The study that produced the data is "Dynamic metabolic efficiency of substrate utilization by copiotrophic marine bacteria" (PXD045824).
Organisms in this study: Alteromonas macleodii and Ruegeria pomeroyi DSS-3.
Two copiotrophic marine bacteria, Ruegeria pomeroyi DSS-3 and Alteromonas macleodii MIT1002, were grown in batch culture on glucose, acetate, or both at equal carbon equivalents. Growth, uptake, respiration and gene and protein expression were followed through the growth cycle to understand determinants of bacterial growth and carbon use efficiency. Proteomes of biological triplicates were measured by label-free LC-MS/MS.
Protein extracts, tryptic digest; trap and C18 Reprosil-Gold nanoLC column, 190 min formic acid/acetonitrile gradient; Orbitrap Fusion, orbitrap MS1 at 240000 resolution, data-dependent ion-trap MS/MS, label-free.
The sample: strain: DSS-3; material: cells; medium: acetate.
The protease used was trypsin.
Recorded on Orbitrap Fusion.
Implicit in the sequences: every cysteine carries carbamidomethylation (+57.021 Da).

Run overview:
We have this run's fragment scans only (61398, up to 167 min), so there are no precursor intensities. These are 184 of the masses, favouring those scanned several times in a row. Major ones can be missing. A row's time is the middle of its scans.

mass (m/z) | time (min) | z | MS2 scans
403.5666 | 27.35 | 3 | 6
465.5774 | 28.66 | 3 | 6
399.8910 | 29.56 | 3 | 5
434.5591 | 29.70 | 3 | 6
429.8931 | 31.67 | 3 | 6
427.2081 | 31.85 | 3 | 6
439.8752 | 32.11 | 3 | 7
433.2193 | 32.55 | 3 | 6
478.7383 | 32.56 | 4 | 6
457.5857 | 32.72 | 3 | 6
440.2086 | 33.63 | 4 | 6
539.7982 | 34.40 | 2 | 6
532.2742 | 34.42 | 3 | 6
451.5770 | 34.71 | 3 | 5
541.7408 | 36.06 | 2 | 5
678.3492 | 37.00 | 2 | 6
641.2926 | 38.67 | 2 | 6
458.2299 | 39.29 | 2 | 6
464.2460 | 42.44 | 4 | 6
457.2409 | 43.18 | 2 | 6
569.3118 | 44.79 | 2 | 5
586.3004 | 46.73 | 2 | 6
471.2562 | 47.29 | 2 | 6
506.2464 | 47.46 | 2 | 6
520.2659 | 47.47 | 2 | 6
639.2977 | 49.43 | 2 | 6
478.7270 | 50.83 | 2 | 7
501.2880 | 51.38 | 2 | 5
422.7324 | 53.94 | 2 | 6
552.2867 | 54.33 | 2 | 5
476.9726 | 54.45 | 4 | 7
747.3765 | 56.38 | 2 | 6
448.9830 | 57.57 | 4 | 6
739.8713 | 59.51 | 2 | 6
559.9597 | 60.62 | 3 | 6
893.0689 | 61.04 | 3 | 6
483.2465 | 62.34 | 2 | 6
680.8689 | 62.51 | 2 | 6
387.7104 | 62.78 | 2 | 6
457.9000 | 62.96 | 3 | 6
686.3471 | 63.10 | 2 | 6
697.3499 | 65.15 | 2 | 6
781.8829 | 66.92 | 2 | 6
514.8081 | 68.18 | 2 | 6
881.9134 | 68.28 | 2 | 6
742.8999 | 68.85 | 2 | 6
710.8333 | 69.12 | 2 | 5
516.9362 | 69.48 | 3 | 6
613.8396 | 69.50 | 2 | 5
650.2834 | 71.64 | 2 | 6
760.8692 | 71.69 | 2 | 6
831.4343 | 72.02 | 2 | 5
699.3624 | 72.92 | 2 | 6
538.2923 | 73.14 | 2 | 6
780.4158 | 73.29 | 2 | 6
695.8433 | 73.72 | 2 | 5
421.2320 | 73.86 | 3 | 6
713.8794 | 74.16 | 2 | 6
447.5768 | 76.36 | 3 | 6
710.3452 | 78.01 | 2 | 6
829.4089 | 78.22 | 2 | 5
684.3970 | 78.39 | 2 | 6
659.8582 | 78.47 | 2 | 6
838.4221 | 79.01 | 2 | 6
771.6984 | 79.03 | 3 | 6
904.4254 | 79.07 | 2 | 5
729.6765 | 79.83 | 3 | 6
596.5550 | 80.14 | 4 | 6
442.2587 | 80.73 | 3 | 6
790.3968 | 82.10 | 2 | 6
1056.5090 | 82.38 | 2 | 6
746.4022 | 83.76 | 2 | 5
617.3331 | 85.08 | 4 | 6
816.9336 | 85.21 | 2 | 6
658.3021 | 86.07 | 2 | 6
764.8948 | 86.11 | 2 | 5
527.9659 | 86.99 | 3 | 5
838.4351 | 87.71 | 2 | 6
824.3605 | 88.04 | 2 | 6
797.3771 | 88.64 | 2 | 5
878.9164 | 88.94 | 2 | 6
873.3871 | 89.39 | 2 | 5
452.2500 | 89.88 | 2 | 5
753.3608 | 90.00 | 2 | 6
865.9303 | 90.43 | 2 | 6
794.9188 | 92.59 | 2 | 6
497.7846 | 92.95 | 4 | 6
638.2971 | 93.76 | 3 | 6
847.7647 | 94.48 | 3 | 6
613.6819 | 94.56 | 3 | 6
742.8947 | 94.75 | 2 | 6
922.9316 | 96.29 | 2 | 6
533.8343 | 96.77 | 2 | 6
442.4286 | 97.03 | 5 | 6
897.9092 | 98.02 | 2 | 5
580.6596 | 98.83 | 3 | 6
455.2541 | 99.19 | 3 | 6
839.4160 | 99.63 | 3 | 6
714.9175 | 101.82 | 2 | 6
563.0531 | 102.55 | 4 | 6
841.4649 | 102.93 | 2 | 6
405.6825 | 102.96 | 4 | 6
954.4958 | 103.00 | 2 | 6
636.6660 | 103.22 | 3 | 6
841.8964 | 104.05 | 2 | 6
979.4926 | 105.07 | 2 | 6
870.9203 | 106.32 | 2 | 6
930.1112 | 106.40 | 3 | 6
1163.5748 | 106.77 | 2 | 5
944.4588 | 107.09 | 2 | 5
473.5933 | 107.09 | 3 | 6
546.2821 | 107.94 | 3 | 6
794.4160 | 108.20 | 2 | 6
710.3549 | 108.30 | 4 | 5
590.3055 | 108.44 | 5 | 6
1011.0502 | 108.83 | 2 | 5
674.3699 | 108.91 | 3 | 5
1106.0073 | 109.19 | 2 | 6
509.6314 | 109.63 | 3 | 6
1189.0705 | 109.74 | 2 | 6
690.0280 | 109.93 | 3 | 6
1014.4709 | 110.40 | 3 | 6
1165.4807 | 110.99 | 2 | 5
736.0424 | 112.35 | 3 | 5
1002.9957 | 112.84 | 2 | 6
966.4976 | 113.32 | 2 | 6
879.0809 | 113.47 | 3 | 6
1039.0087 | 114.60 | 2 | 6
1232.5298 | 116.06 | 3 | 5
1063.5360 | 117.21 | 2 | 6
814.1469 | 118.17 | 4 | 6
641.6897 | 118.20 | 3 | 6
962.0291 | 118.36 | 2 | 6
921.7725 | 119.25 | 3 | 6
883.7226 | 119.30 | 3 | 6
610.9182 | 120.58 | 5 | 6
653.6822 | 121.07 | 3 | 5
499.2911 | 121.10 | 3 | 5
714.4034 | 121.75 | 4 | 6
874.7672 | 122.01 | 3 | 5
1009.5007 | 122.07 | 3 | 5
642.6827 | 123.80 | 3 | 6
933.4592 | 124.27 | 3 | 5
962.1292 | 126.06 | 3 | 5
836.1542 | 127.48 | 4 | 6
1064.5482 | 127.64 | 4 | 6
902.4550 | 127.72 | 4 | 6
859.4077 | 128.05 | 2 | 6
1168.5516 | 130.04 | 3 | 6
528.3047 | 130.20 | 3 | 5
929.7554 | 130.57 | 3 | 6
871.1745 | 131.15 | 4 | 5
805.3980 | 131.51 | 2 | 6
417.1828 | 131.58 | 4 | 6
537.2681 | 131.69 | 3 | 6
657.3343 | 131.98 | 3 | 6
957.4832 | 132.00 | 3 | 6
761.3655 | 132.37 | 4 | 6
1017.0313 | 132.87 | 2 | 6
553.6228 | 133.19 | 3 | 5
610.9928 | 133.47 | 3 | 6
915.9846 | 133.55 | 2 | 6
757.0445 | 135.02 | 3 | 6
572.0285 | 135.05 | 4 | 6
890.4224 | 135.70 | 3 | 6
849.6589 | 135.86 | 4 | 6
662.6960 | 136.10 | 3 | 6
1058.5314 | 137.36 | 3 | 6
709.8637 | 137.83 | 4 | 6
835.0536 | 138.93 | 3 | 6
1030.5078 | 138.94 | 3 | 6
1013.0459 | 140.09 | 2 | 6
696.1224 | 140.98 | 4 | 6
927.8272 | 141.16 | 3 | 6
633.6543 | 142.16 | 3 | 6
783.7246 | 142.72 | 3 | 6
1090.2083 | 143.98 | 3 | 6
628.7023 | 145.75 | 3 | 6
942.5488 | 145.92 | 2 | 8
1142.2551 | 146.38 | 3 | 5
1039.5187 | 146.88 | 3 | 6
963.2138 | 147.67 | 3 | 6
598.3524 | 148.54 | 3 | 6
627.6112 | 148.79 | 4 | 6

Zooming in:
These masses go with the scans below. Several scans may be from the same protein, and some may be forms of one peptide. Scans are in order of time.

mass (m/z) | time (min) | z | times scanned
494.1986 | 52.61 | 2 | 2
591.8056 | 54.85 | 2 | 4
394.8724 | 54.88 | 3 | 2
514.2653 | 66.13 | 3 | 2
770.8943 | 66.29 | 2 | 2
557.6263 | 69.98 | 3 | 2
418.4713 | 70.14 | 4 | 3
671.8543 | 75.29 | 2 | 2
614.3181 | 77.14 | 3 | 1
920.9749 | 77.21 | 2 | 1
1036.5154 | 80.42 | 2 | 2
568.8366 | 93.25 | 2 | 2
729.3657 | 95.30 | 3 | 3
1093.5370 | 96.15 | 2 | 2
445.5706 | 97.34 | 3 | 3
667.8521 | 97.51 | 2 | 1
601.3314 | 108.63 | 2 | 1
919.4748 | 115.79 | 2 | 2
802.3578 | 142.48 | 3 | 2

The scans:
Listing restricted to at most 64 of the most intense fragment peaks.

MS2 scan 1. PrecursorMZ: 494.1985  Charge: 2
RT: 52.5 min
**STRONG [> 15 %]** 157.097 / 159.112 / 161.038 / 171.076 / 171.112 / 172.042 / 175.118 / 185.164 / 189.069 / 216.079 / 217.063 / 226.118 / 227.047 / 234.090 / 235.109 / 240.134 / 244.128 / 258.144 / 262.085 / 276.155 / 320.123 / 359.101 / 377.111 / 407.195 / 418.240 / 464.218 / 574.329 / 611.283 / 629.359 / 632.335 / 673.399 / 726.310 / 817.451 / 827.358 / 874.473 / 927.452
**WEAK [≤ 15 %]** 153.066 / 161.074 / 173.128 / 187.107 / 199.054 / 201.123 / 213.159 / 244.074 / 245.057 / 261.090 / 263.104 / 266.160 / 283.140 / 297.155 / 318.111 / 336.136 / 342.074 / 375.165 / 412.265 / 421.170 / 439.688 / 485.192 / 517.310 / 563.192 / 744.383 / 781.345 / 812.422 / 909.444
Putative IDs:
#1 CTDFGMEK - firm
From: Propionyl-CoA carboxylase beta chain (pccB, Q5LUG0)
Marked peaks: a2 234.09; b2-H2O 244.07; y2-H2O 258.14; b2 262.09; y2 276.16; internal GME 318.11; internal DFG 320.12; internal FGM 336.14; b3-H2O 359.10; b3 377.11; y3 407.20; internal TDFG 421.17; y4 464.22; precursor-H2O(2+) 485.19; b5-H2O 563.19; y5 611.28; y6 726.31; y7 827.36

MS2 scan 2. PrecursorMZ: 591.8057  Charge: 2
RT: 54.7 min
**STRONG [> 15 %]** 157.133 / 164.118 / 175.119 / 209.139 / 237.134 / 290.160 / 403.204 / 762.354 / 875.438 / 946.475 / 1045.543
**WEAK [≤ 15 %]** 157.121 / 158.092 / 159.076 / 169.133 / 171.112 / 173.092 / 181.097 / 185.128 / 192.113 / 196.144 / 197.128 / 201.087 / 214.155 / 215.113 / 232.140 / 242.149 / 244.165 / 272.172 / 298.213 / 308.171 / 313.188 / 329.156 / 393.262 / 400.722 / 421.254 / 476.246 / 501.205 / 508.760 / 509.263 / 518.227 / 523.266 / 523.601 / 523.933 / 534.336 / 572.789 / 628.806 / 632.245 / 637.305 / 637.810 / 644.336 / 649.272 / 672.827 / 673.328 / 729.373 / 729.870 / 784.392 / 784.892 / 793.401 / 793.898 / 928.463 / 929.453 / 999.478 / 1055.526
Putative IDs:
#1 HVAIIMDGNGR - firm
From: Isoprenyl transferase (uppS, Q5LSV1)
Marked peaks: internal AI-CO 157.13; y1-NH3 158.09; internal VA 171.11; y1 175.12; internal AI 185.13; a2 209.14; y2-NH3 215.11; y2 232.14; b2 237.13; b3-H2O 290.16; internal AII 298.21; b3 308.17; y3-NH3 329.16; a4 393.26; y4 403.20; b4 421.25; y5-NH3 501.21; y5 518.23; b5 534.34; y6-NH3 632.25; y6 649.27; y7 762.35; y8 875.44; y9-H2O 928.46; y9-NH3 929.45; y9 946.48; y10 1045.54

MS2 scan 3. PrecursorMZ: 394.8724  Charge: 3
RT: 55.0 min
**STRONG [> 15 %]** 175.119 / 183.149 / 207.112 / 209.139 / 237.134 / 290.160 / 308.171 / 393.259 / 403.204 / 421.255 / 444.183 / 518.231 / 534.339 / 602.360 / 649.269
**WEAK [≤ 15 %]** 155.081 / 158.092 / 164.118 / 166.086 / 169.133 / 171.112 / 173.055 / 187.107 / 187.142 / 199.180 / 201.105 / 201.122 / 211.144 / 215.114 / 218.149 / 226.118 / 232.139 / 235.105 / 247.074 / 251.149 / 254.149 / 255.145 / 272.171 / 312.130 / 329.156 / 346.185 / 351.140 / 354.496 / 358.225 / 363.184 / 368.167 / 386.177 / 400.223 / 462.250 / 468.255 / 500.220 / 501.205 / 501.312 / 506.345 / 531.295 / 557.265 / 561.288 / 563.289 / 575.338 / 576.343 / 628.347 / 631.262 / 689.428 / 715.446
The same neutral mass as scan 2, in a different charge state and at about the same time. The peaks in common include scan 2's b3, b4, b5, y1, y2, y4, y5 and y6.
Putative IDs:
#1 HVAIIMDGNGR - firm
From: Isoprenyl transferase (uppS, Q5LSV1)
Marked peaks: y1-NH3 158.09; internal VA 171.11; internal DG 173.06; y1 175.12; a2 209.14; y2-NH3 215.11; y2 232.14; b2 237.13; internal MD 247.07; b3-H2O 290.16; b3 308.17; y3-NH3 329.16; y3 346.19; y4-NH3 386.18; a4 393.26; y4 403.20; b4 421.26; y5-H2O 500.22; y5-NH3 501.21; a5 506.35; y5 518.23; b5 534.34; y6-H2O 631.26; y6 649.27

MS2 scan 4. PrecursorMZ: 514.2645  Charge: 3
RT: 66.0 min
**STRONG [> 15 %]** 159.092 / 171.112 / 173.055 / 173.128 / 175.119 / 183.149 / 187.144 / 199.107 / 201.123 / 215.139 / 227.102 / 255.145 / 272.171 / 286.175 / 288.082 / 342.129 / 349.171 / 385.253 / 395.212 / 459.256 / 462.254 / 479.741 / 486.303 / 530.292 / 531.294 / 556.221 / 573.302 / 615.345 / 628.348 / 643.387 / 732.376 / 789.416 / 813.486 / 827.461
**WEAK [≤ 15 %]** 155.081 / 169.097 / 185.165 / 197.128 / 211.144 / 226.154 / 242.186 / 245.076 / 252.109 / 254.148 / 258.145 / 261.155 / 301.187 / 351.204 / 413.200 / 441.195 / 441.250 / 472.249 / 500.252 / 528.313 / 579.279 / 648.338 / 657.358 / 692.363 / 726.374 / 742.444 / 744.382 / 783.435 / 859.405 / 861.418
Putative IDs:
#1 LKPEDVDEETLPR - firm
From: Isoprenyl transferase (uppS, Q5LSV1)
Marked peaks: y1 175.12; b2 242.19; y2-NH3 255.15; y2 272.17; internal PED 342.13; y3 385.25; internal PEDV 441.20; y8(2+) 479.74; y4 486.30; internal PEDVD 556.22; y5 615.35; y6-H2O 726.37; y6 744.38; y7 859.41

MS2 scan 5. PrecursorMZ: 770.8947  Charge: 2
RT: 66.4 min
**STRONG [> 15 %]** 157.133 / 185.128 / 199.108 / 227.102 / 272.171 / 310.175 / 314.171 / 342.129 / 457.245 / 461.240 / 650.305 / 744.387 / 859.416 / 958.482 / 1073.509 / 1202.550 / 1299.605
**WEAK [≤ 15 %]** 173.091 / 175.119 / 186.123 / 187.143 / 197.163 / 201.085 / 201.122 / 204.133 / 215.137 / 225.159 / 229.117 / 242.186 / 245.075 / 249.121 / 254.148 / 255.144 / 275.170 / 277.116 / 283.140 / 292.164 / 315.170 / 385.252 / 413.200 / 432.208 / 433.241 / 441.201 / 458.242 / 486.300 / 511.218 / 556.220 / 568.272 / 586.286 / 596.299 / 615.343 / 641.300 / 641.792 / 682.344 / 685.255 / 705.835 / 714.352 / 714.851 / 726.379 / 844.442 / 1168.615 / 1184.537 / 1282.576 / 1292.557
The same neutral mass as scan 4, in a different charge state and at about the same time. The peaks in common include that scan's b2, y1, y2, y3, y4, y5, y6 and y7.
Putative IDs:
#1 LKPEDVDEETLPR - firm
From: Isoprenyl transferase (uppS, Q5LSV1)
Marked peaks: y1 175.12; internal TL-CO 187.14; internal PE-CO 199.11; internal TL 215.14; b2-NH3 225.16; internal PE 227.10; b2 242.19; internal ED 245.08; y2-NH3 255.14; y2 272.17; internal PED 342.13; y3 385.25; y4 486.30; internal PEDVD 556.22; y5 615.34; y11-H2O(2+) 641.30; y11-NH3(2+) 641.79; y11(2+) 650.31; y12-NH3(2+) 705.84; y12(2+) 714.35; y12(2+)+i 714.85; y6-H2O 726.38; y6 744.39; y7 859.42; y8 958.48; y9 1073.51; y10-H2O 1184.54; y10 1202.55; y11-NH3 1282.58; y11 1299.61

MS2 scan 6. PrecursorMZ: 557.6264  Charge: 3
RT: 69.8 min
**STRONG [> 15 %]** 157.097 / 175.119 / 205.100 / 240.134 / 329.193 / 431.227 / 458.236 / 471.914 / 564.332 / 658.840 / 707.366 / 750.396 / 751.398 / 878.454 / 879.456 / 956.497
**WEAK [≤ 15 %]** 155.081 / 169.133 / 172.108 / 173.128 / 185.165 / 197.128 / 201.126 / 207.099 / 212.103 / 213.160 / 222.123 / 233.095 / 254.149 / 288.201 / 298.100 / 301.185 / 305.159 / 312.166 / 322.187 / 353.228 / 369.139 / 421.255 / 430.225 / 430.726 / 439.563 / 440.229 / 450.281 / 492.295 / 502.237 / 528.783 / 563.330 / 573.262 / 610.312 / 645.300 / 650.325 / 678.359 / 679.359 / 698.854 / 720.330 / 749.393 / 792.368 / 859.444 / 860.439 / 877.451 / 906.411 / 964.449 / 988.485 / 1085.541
Putative IDs:
#1 EKPPVRPFFDEPGR - firm
From: Propionyl-CoA carboxylase beta chain (pccB, Q5LUG0)
Marked peaks: internal PG 155.08; internal PV-CO 169.13; y1 175.12; internal PV 197.13; b2-H2O 240.13; y3-NH3 312.17; y3 329.19; internal PVR 353.23; y11(3+) 439.56; y4-H2O 440.23; internal PPVR 450.28; y4 458.24; y12(3+) 471.91; y5 573.26; y10(2+) 610.31; y11-NH3(2+) 650.33; y11(2+) 658.84; y12-NH3(2+) 698.85; y12(2+) 707.37; y6 720.33; y8 964.45

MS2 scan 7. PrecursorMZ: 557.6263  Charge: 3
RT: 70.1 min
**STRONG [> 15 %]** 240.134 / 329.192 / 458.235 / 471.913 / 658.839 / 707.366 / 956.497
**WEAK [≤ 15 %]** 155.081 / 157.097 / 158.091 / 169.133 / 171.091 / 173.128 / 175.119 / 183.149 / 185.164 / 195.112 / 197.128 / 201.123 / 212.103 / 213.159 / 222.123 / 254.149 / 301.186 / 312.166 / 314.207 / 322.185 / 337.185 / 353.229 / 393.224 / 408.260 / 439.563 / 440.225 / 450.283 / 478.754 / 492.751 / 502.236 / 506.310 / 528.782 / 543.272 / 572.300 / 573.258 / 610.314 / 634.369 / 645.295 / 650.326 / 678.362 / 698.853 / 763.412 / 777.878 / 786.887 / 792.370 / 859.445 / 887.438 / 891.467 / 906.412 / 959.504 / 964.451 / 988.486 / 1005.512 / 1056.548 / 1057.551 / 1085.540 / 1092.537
Same precursor as scan 6 and at about the same time. Shared peaks include scan 6's y4, y5, y8, y10(2+), y11(2+), y11(3+), y12(2+) and y12(3+).
Putative IDs:
#1 EKPPVRPFFDEPGR - firm
From: Propionyl-CoA carboxylase beta chain (pccB, Q5LUG0)
Marked peaks: internal PG 155.08; y1-NH3 158.09; internal PV-CO 169.13; y1 175.12; internal PP 195.11; internal PV 197.13; b2-H2O 240.13; y3-NH3 312.17; y3 329.19; b3-H2O 337.19; internal PVR 353.23; y11(3+) 439.56; y4-H2O 440.23; internal PPVR 450.28; y4 458.24; y12(3+) 471.91; y5 573.26; y10(2+) 610.31; y11-NH3(2+) 650.33; y11(2+) 658.84; y12-NH3(2+) 698.85; y12(2+) 707.37; y8 964.45

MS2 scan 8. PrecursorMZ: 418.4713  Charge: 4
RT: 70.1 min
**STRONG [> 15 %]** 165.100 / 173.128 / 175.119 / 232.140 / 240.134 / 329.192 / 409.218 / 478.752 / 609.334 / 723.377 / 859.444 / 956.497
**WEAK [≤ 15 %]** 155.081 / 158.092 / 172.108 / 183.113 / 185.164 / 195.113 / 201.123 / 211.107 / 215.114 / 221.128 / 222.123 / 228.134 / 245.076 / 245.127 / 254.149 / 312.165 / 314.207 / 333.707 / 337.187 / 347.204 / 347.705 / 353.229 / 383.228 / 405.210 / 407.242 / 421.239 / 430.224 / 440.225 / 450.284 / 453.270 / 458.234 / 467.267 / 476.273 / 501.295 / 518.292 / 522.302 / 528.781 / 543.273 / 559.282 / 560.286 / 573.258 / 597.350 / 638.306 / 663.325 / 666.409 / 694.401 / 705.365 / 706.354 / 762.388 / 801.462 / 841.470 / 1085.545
The same neutral mass as scan 7, in a different charge state and at about the same time. Shared peaks include that scan's y1, y3, y4 and y5.
Putative IDs:
#1 EKPPVRPFFDEPGR - good
From: Propionyl-CoA carboxylase beta chain (pccB, Q5LUG0)
Marked peaks: internal PG 155.08; y1-NH3 158.09; y3(2+) 165.10; y1 175.12; internal PP 195.11; y2-NH3 215.11; y2 232.14; b2-H2O 240.13; internal DE 245.08; internal PF 245.13; y3-NH3 312.17; y3 329.19; b3-H2O 337.19; internal PVR 353.23; y4-H2O 440.23; internal PPVR 450.28; y4 458.23; b8-H2O(2+) 467.27; b8(2+) 476.27; y5 573.26; internal PVRPF 597.35; b11-NH3(2+) 663.33; internal PPVRPF 694.40

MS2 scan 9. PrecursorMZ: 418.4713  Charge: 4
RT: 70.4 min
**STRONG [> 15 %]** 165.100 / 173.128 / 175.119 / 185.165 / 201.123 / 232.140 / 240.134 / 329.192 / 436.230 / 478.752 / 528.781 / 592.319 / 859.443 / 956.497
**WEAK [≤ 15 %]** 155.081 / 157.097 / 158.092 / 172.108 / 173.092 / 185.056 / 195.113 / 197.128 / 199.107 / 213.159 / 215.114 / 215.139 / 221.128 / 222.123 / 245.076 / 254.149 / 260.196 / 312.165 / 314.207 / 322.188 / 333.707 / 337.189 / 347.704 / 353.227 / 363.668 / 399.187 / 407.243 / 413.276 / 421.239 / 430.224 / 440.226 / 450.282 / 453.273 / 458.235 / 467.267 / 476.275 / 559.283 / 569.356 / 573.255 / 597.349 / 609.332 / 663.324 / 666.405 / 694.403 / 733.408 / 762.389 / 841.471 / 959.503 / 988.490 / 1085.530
The same precursor as scan 8 and at about the same time. Shared peaks include scan 8's b8(2+), y1, y2, y3, y3(2+) and y4.
Putative IDs:
#1 EKPPVRPFFDEPGR - good
From: Propionyl-CoA carboxylase beta chain (pccB, Q5LUG0)
Marked peaks: y1-NH3 158.09; y3(2+) 165.10; y1 175.12; y2-NH3 215.11; y2 232.14; b2-H2O 240.13; y3-NH3 312.17; y3 329.19; b3-H2O 337.19; internal PVR 353.23; y4-H2O 440.23; internal PPVR 450.28; y4 458.24; b8-H2O(2+) 467.27; b8(2+) 476.28; internal PVRPF 597.35; b11-NH3(2+) 663.32; internal PPVRPF 694.40
Likely also present: SIIVLSPPEHQHALK (4+), giving b2 201.12; y2 260.20; b3 314.21; b4 413.28; y6 733.41; y8 959.50

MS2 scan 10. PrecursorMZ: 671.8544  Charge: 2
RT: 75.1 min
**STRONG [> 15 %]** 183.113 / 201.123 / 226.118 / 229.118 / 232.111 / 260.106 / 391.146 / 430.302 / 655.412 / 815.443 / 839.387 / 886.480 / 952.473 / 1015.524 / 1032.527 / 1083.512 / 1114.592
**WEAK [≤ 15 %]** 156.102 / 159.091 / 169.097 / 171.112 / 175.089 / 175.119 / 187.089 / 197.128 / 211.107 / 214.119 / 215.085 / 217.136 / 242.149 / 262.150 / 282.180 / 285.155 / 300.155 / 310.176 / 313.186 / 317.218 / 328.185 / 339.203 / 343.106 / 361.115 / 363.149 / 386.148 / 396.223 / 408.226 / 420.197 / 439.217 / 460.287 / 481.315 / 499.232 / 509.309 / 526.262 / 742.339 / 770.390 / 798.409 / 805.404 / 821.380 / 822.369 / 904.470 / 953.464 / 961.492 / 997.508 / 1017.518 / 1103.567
Putative IDs:
#1 EVVEACPQLGIK - firm
From: Isoprenyl transferase (uppS, Q5LSV1)
Marked peaks: internal LG 171.11; a2 201.12; b2-H2O 211.11; internal PQ 226.12; b2 229.12; internal QL 242.15; internal VEA 300.16; b3-H2O 310.18; y3 317.22; b3 328.19; internal PQL 339.20; internal EAC-H2O 343.11; internal EAC 361.12; internal CPQ 386.15; internal PQLG 396.22; y7(2+) 408.23; y4 430.30; b4-H2O 439.22; internal CPQL 499.23; internal PQLGI 509.31; y6 655.41; y7-NH3 798.41; y7 815.44; y8 886.48; y9-H2O 997.51; y9 1015.52; b10 1083.51; y10 1114.59

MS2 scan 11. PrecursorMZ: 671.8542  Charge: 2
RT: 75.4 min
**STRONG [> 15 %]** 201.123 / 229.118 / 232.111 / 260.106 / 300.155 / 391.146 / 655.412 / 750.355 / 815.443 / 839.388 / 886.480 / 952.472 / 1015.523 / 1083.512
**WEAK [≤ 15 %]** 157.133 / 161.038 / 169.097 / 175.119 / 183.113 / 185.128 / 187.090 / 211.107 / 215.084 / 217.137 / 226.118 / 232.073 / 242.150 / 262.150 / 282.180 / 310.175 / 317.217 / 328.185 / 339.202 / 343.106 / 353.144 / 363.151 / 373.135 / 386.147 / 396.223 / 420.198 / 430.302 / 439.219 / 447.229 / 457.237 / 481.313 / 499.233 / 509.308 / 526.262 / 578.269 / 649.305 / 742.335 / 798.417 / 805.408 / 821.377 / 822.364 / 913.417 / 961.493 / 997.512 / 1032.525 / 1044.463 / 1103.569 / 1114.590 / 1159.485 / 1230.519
Same precursor as scan 10 and at about the same time. The peaks in common include that scan's b10, y3, y4, y6, y7, y8, y9 and y10.
Putative IDs:
#1 EVVEACPQLGIK - firm
From: Isoprenyl transferase (uppS, Q5LSV1)
Marked peaks: a2 201.12; b2-H2O 211.11; b2 229.12; b3-H2O 310.18; y3 317.22; b3 328.19; internal PQL 339.20; internal CPQ 386.15; internal PQLG 396.22; y4 430.30; b4-H2O 439.22; internal CPQL 499.23; internal PQLGI 509.31; y6 655.41; y7-NH3 798.42; y7 815.44; y8 886.48; y9-H2O 997.51; y9 1015.52; b10 1083.51; y10 1114.59
Likely also present: IADMYTAMNSAR (2+), giving y1 175.12; b2 185.13; b3 300.16; y4 447.23; y5 578.27; y6 649.31; y7 750.36; y8 913.42; y9 1044.46; y10 1159.49; y11 1230.52

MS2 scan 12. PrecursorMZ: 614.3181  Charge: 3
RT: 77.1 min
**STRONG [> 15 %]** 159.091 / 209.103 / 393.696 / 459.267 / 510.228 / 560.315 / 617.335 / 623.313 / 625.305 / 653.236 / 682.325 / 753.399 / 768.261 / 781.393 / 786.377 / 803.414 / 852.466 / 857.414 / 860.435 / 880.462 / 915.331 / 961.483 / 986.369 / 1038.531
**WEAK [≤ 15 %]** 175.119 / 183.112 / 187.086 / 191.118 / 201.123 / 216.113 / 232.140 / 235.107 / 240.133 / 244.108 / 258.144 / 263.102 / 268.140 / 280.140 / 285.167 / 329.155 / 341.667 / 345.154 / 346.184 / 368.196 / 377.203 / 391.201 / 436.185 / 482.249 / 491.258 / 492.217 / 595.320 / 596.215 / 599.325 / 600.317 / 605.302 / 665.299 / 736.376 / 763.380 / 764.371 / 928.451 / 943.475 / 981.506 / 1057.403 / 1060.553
Putative IDs:
#1 QRPAGDGVVTGWGTINGR - firm
From: Propionyl-CoA carboxylase beta chain (pccB, Q5LUG0)
Marked peaks: W immonium 159.09; y1 175.12; internal VT-H2O 183.11; internal VT 201.12; internal GW-CO 216.11; y2 232.14; internal VTG-H2O 240.13; internal GW 244.11; internal VTG 258.14; b2-NH3 268.14; b2 285.17; y3-NH3 329.16; b7(2+) 341.67; internal TGW 345.15; y3 346.18; b8(2+) 391.20; y7-NH3(2+) 393.70; y4 459.27; b10-H2O(2+) 482.25; b10(2+) 491.26; y5 560.32; y6-H2O 599.33; y6 617.34; b6 625.31; b7-NH3 665.30; b7 682.33; a8 753.40; b8-H2O 763.38; b8-NH3 764.37; b8 781.39; y7 803.41; a9 852.47; y8 860.44; b9 880.46; y9-H2O 943.48; y9 961.48; b10 981.51; b11 1038.53; y10 1060.55
Likely also present: AHATEIYAAFDGCCEK (3+), giving b2 209.10; b3 280.14; y3 436.19; b5 510.23; y4 596.22; b6 623.31; y5 653.24; y6 768.26; b7 786.38; b8 857.41; y7 915.33; b9 928.45; y8 986.37; y9 1057.40

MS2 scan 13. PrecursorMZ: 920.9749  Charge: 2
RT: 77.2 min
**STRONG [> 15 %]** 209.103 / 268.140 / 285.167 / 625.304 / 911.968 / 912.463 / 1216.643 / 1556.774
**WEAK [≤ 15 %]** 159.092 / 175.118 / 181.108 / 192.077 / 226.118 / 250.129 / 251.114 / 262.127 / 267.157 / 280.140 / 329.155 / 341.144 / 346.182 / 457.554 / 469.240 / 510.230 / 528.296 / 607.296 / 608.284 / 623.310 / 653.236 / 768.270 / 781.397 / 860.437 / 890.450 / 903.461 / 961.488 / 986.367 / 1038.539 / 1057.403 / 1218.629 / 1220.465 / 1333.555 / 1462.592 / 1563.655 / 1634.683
Same neutral mass as scan 12, in a different charge state and at about the same time. The peaks in common include that scan's b2, b6, b8, b11, y1, y3, y8 and y9.
Putative IDs:
#1 QRPAGDGVVTGWGTINGR - good
From: Propionyl-CoA carboxylase beta chain (pccB, Q5LUG0)
Marked peaks: W immonium 159.09; y1 175.12; internal PAG 226.12; b2-H2O 267.16; b2-NH3 268.14; b2 285.17; y3-NH3 329.16; internal PAGD 341.14; y3 346.18; b6-H2O 607.30; b6-NH3 608.28; b6 625.30; b8 781.40; y8 860.44; precursor-H2O(2+) 911.97; precursor-NH3(2+) 912.46; y9 961.49; b11 1038.54; y12 1216.64; y16 1556.77
Likely also present: AHATEIYAAFDGCCEK (2+), giving b2 209.10; b3 280.14; b5 510.23; y5 653.24; y6 768.27; y8 986.37; y9 1057.40; y10 1220.47; y11 1333.56; y12 1462.59; y14 1634.68

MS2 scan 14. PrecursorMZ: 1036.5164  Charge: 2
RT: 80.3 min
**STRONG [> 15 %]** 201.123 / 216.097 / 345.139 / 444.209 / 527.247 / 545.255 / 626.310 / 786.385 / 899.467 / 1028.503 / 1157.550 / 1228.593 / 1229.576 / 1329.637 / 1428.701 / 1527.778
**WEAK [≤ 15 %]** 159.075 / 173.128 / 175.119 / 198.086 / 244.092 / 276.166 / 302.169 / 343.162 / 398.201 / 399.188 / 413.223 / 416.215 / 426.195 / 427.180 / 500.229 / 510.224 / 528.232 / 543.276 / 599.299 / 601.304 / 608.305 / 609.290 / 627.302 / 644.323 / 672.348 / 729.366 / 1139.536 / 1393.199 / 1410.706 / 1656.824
Putative IDs:
#1 TVTNEVVTAEELGGASTHTR - firm
From: Propionyl-CoA carboxylase beta chain (pccB, Q5LUG0)
Marked peaks: internal AS 159.08; a2 173.13; y1 175.12; internal TN-H2O 198.09; b2 201.12; internal TN 216.10; internal NE 244.09; y2 276.17; b3 302.17; internal NEV 343.16; internal TNE 345.14; b4-H2O 398.20; b4-NH3 399.19; y3 413.22; b4 416.22; internal VTNE 444.21; b5-H2O 527.25; b5-NH3 528.23; b5 545.26; y5 601.30; b6-H2O 626.31; b6-NH3 627.30; b6 644.32; y6 672.35; y7 729.37; y8 786.39; y9 899.47; y10 1028.50; y11-H2O 1139.54; y11 1157.55; y12 1228.59; y13 1329.64; y14-H2O 1410.71; y14 1428.70; y15 1527.78; y16 1656.82

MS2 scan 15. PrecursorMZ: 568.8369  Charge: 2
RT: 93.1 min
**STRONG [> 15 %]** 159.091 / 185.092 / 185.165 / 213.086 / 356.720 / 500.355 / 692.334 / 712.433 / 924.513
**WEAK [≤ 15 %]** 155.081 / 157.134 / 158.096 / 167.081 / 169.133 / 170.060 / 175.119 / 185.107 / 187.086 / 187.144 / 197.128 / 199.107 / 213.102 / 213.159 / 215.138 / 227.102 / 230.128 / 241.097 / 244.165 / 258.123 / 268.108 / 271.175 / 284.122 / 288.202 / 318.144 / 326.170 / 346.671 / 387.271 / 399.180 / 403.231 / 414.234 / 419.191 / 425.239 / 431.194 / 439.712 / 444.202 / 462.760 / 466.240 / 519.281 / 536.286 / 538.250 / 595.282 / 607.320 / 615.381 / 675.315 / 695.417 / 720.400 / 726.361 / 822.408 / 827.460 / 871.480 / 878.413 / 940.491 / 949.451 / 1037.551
Putative IDs:
#1 VLPDPDLVIR - firm
From: Isoprenyl transferase (uppS, Q5LSV1)
Marked peaks: y1 175.12; internal PD-CO 185.09; a2 185.17; internal PD 213.09; b2 213.16; y2-NH3 271.18; y2 288.20; internal LPD 326.17; y6(2+) 356.72; y3 387.27; y7(2+) 414.23; b4 425.24; y8(2+) 462.76; y4 500.36; internal PDPDL 538.25; y5 615.38; y6 712.43; y7 827.46; y8 924.51
Likely also present: WAWPEGYAR (2+), giving b2 258.12; b3 444.20; y4 466.24; y5 595.28; y6 692.33; y7 878.41; y8 949.45

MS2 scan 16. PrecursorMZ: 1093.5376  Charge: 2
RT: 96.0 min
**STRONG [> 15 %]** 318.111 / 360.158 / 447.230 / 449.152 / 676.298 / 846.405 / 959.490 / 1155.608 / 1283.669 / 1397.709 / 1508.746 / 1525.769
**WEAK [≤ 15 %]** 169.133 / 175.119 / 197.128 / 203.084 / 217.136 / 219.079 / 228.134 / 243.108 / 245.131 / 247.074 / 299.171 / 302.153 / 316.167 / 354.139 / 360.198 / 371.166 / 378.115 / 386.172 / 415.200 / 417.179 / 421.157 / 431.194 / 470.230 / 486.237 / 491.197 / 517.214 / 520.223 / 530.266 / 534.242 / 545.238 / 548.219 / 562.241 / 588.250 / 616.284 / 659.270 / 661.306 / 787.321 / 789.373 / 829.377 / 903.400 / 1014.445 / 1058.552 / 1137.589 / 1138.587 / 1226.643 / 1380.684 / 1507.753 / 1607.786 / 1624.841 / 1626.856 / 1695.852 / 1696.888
Putative IDs:
#1 IMDMAVQNGAPVIGINDSGGAR - firm
From: Propionyl-CoA carboxylase beta chain (pccB, Q5LUG0)
Marked peaks: internal PV-CO 169.13; y1 175.12; internal PV 197.13; internal MA 203.08; a2 217.14; internal MD-CO 219.08; internal VQ 228.13; internal QN 243.11; b2 245.13; internal MD 247.07; internal AVQ 299.17; internal MAV 302.15; internal DMA 318.11; b3 360.16; y4 360.20; internal QNGA 371.17; internal MDM 378.12; internal DMAV 417.18; y5 447.23; internal MDMA 449.15; b4 491.20; a5 534.24; y6-NH3 545.24; b5 562.24; y7-NH3 659.27; b6 661.31; y7 676.30; y9-NH3 829.38; y9 846.41; b8 903.40; y10 959.49; b10-NH3 1014.45; y11 1058.55; y12-H2O 1137.59; y12-NH3 1138.59; y12 1155.61; y13 1226.64; y14 1283.67; y16-H2O 1507.75; y16-NH3 1508.75; y16 1525.77; b16-NH3 1607.79; y18 1695.85

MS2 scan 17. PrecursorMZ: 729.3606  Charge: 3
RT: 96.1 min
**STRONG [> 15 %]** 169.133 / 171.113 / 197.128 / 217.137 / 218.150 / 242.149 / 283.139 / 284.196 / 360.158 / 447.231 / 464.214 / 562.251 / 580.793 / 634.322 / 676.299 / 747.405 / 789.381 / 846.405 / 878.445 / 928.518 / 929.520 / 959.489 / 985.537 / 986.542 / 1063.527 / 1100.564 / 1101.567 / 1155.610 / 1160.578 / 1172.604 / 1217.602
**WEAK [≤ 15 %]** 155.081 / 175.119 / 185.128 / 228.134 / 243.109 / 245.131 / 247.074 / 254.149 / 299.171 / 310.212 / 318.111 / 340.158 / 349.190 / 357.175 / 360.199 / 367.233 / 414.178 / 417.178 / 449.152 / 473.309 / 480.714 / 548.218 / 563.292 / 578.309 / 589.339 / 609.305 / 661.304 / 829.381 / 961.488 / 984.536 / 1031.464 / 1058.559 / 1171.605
Same neutral mass as scan 16, at another charge and at about the same time. The peaks in common include that scan's y1, y4, y5, y7, y9, y10, y11 and y12.
Putative IDs:
#1 IMDMAVQNGAPVIGINDSGGAR - firm
From: Propionyl-CoA carboxylase beta chain (pccB, Q5LUG0)
Marked peaks: y1 175.12; a2 217.14; internal NGA 243.11; b2 245.13; internal IGI 284.20; internal PVI 310.21; internal DMA 318.11; b3 360.16; y4 360.20; internal PVIG 367.23; internal DMAV 417.18; y5 447.23; internal MDMA 449.15; y6 562.25; y12(2+) 578.31; b6 661.30; y7 676.30; y8 789.38; y9-NH3 829.38; y9 846.41; y10 959.49; b10 1031.46; y11 1058.56; y12 1155.61
Likely also present: GALGPGQMIAVDMAK (2+), giving y2 218.15; b3 242.15; b4 299.17; y3 349.19; y4 464.21; y6 634.32; y7 747.41; y8 878.45; y10 1063.53; y11 1160.58; y12 1217.60

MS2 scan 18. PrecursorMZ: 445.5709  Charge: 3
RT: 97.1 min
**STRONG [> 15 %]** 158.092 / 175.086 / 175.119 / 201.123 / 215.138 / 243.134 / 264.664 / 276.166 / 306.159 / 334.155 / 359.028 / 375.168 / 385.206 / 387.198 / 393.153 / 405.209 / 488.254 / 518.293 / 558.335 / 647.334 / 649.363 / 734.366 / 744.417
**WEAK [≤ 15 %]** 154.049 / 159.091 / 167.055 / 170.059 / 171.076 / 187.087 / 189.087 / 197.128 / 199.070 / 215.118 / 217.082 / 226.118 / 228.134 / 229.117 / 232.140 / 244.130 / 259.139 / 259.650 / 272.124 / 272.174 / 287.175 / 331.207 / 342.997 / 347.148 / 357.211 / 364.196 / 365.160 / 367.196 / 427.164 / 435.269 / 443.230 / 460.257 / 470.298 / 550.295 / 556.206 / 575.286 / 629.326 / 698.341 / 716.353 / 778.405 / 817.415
Putative IDs:
#1 MKDILSELETR - firm
From: Propionyl-CoA carboxylase beta chain (pccB, Q5LUG0)
Marked peaks: y1-NH3 158.09; y1 175.12; internal SE-CO 189.09; internal SE-H2O 199.07; internal LS 201.12; internal SE 217.08; internal DI 229.12; internal KD 244.13; y2-NH3 259.14; y4(2+) 259.65; y2 276.17; internal KDI 357.21; b3 375.17; y3-H2O 387.20; y3 405.21; a4 460.26; internal KDIL 470.30; b4 488.25; y4 518.29; y5-H2O 629.33; y5 647.33; y6-H2O 716.35; y6 734.37; b7 817.42
Likely also present: LEVDLFR (2+), giving b2 243.13; y3 435.27; y4 550.30; y5 649.36; y6 778.41

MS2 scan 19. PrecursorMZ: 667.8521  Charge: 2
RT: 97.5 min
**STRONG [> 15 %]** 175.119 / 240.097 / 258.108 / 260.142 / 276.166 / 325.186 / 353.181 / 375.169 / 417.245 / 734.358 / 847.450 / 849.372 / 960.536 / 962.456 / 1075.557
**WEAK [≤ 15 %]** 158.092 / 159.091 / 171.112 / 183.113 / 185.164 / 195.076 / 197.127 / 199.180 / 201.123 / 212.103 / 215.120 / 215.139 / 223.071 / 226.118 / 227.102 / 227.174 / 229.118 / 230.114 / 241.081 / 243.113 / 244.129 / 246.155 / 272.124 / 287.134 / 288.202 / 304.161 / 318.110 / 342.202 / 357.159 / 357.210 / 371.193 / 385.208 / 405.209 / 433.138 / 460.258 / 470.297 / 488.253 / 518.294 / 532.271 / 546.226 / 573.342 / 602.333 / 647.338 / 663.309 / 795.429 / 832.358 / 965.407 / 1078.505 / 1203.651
Same neutral mass as scan 18, at another charge and at about the same time. Recurring here: scan 18's b3, b4, y1, y2, y3, y4 and y5.
Putative IDs:
#1 MKDILSELETR - firm
From: Propionyl-CoA carboxylase beta chain (pccB, Q5LUG0)
Marked peaks: y1-NH3 158.09; y1 175.12; internal LS-H2O 183.11; internal IL-CO 199.18; internal LS 201.12; internal IL 227.17; internal DI 229.12; b2-NH3 243.11; internal KD 244.13; b2 260.14; y2 276.17; internal DIL 342.20; b3-H2O 357.16; internal KDI 357.21; b3 375.17; y3 405.21; a4 460.26; internal KDIL 470.30; b4 488.25; y4 518.29; y10(2+) 602.33; y5 647.34; y7 847.45; y8 960.54; y9 1075.56; y10 1203.65
Likely also present: EQLLDAMDIER (2+), giving b2 258.11; y2 304.16; b3 371.19; y3 417.25; y4 532.27; y5 663.31; y7 849.37; y8 962.46

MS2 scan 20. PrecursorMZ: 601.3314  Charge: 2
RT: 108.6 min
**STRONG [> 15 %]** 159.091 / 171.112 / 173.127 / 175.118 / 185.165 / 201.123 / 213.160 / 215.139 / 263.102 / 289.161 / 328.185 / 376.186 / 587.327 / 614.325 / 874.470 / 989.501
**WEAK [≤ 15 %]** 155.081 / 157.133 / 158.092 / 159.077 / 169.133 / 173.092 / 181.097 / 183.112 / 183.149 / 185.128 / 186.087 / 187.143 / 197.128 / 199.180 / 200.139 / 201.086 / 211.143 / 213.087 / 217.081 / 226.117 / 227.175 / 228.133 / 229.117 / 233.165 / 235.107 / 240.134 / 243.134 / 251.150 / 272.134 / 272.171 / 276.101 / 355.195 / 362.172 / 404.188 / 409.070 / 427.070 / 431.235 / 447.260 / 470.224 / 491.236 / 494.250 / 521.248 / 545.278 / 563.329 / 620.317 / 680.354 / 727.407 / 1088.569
Putative IDs:
#1 LVDFLPLN(+0.98)NR - firm
From: Propionyl-CoA carboxylase beta chain (pccB, Q5LUG0)
Marked peaks: y1-NH3 158.09; y1 175.12; internal LP-CO 183.15; a2 185.17; internal LN(+0.98)-CO 201.12; internal LP 211.14; b2 213.16; internal LN(+0.98) 229.12; internal DF-CO 235.11; internal DF 263.10; y2-NH3 272.13; y2 289.16; b3 328.19; internal VDF 362.17; internal DFL 376.19; y3 404.19; y5 614.33; y6 727.41; y7 874.47; y8 989.50; y9 1088.57

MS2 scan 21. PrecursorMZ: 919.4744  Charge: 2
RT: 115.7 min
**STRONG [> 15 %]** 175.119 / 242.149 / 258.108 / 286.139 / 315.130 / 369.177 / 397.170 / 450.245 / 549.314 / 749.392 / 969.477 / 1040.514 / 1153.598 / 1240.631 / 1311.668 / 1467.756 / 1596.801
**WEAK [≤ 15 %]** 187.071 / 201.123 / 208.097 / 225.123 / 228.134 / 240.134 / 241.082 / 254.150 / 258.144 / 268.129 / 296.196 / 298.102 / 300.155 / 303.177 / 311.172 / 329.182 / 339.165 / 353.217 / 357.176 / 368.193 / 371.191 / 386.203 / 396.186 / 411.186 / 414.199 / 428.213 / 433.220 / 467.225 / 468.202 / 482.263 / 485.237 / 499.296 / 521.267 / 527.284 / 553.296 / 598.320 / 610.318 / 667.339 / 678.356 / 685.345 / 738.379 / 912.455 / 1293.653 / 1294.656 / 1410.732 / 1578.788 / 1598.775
Putative IDs:
#1 IQEGVASLAGYAEVFQR - firm
From: Propionyl-CoA carboxylase beta chain (pccB, Q5LUG0)
Marked peaks: y1 175.12; internal EG 187.07; internal SL 201.12; b2-NH3 225.12; internal GVA 228.13; internal VAS-H2O 240.13; b2 242.15; internal QE 258.11; internal VAS 258.14; internal EGV-H2O 268.13; internal EGV 286.14; internal AEV 300.16; y2 303.18; internal QEG 315.13; internal SLAG 329.18; internal EGVA 357.18; b3 371.19; b4-NH3 411.19; internal QEGV 414.20; b4 428.21; y3-NH3 433.22; y3 450.25; y8(2+) 485.24; b5 527.28; y4 549.31; b6 598.32; b7-H2O 667.34; y5 678.36; b7 685.35; y6 749.39; y7 912.46; y8 969.48; y9 1040.51; y10 1153.60; y11 1240.63; y12-H2O 1293.65; y12-H2O+i 1294.66; y12 1311.67; y13 1410.73; y14 1467.76; y15-H2O 1578.79; y15 1596.80

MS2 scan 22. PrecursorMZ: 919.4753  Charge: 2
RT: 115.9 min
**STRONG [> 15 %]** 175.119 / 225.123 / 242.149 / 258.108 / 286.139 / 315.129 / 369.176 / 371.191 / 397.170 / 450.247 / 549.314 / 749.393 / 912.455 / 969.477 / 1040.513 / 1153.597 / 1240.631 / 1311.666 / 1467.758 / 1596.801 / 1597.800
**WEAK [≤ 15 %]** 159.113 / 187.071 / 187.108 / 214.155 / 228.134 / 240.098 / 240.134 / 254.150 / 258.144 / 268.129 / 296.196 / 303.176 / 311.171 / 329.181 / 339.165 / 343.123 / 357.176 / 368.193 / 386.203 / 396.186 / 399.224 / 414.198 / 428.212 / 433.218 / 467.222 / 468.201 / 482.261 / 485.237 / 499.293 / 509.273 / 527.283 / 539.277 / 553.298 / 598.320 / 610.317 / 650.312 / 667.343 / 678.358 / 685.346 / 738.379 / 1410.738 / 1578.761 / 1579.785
Same precursor as scan 21 and at about the same time. The peaks in common include that scan's y8, y9, y10, y11, y12, y13, y14 and y15.
Putative IDs:
#1 IQEGVASLAGYAEVFQR - firm
From: Propionyl-CoA carboxylase beta chain (pccB, Q5LUG0)
Marked peaks: y1 175.12; internal EG 187.07; a2 214.16; b2-NH3 225.12; internal GVA 228.13; internal QE-H2O 240.10; internal VAS-H2O 240.13; b2 242.15; internal QE 258.11; internal VAS 258.14; internal EGV-H2O 268.13; internal EGV 286.14; y2 303.18; internal QEG 315.13; internal SLAG 329.18; internal EGVA 357.18; b3 371.19; internal QEGV 414.20; b4 428.21; y3-NH3 433.22; y3 450.25; b5-H2O 509.27; b5 527.28; y4 549.31; b6 598.32; b7-H2O 667.34; y5 678.36; b7 685.35; y6 749.39; y7 912.46; y8 969.48; y9 1040.51; y10 1153.60; y11 1240.63; y12 1311.67; y13 1410.74; y14 1467.76; y15-NH3 1579.79; y15 1596.80; y15+i 1597.80

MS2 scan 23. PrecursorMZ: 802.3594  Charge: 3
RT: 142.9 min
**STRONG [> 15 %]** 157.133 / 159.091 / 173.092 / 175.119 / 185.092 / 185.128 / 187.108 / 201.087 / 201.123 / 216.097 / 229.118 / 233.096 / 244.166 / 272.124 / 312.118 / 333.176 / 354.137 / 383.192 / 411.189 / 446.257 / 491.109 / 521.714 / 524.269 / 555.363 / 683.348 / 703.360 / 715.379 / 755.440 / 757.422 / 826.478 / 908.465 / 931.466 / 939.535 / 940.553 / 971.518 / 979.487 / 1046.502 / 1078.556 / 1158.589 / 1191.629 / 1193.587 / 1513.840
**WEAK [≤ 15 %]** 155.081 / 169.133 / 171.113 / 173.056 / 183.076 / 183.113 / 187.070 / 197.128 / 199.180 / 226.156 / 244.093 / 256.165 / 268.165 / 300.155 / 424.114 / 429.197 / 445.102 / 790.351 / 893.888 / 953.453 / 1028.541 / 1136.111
Putative IDs: not identified

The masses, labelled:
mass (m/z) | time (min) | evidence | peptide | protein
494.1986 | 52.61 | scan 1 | CTDFGMEK | pccB
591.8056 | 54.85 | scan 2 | HVAIIMDGNGR | uppS
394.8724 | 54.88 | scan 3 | HVAIIMDGNGR | uppS
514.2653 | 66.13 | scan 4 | LKPEDVDEETLPR | uppS
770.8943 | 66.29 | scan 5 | LKPEDVDEETLPR | uppS
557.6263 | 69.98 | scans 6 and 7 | EKPPVRPFFDEPGR | pccB
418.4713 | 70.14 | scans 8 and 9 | EKPPVRPFFDEPGR | pccB
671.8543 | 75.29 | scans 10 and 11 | EVVEACPQLGIK | uppS
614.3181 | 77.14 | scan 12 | QRPAGDGVVTGWGTINGR | pccB
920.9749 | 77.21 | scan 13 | QRPAGDGVVTGWGTINGR | pccB
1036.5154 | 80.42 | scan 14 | TVTNEVVTAEELGGASTHTR | pccB
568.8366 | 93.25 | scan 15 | VLPDPDLVIR | uppS
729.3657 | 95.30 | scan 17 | IMDMAVQNGAPVIGINDSGGAR | pccB
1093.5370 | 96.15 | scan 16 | IMDMAVQNGAPVIGINDSGGAR | pccB
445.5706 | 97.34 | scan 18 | MKDILSELETR | pccB
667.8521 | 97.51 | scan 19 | MKDILSELETR | pccB
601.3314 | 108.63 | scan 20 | LVDFLPLN(+0.98)NR | pccB
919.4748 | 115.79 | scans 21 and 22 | IQEGVASLAGYAEVFQR | pccB
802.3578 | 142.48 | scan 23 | not assigned | -

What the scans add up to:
- Scans 1, 6, 7, 8, 9, 12, 13, 14, 16, 17, 18, 19, 20, 21 and 22: 8 peptides of Propionyl-CoA carboxylase beta chain (pccB, Q5LUG0). These scans cover residues 1-11, 59-84, 111-149, 200-219 and 241-264 of its 510 residues.
- Scans 2, 3, 4, 5, 10, 11 and 15: 4 peptides of Isoprenyl transferase (uppS, Q5LSV1). These scans cover residues 15-25, 47-58, 162-174 and 180-189 of its 243 residues.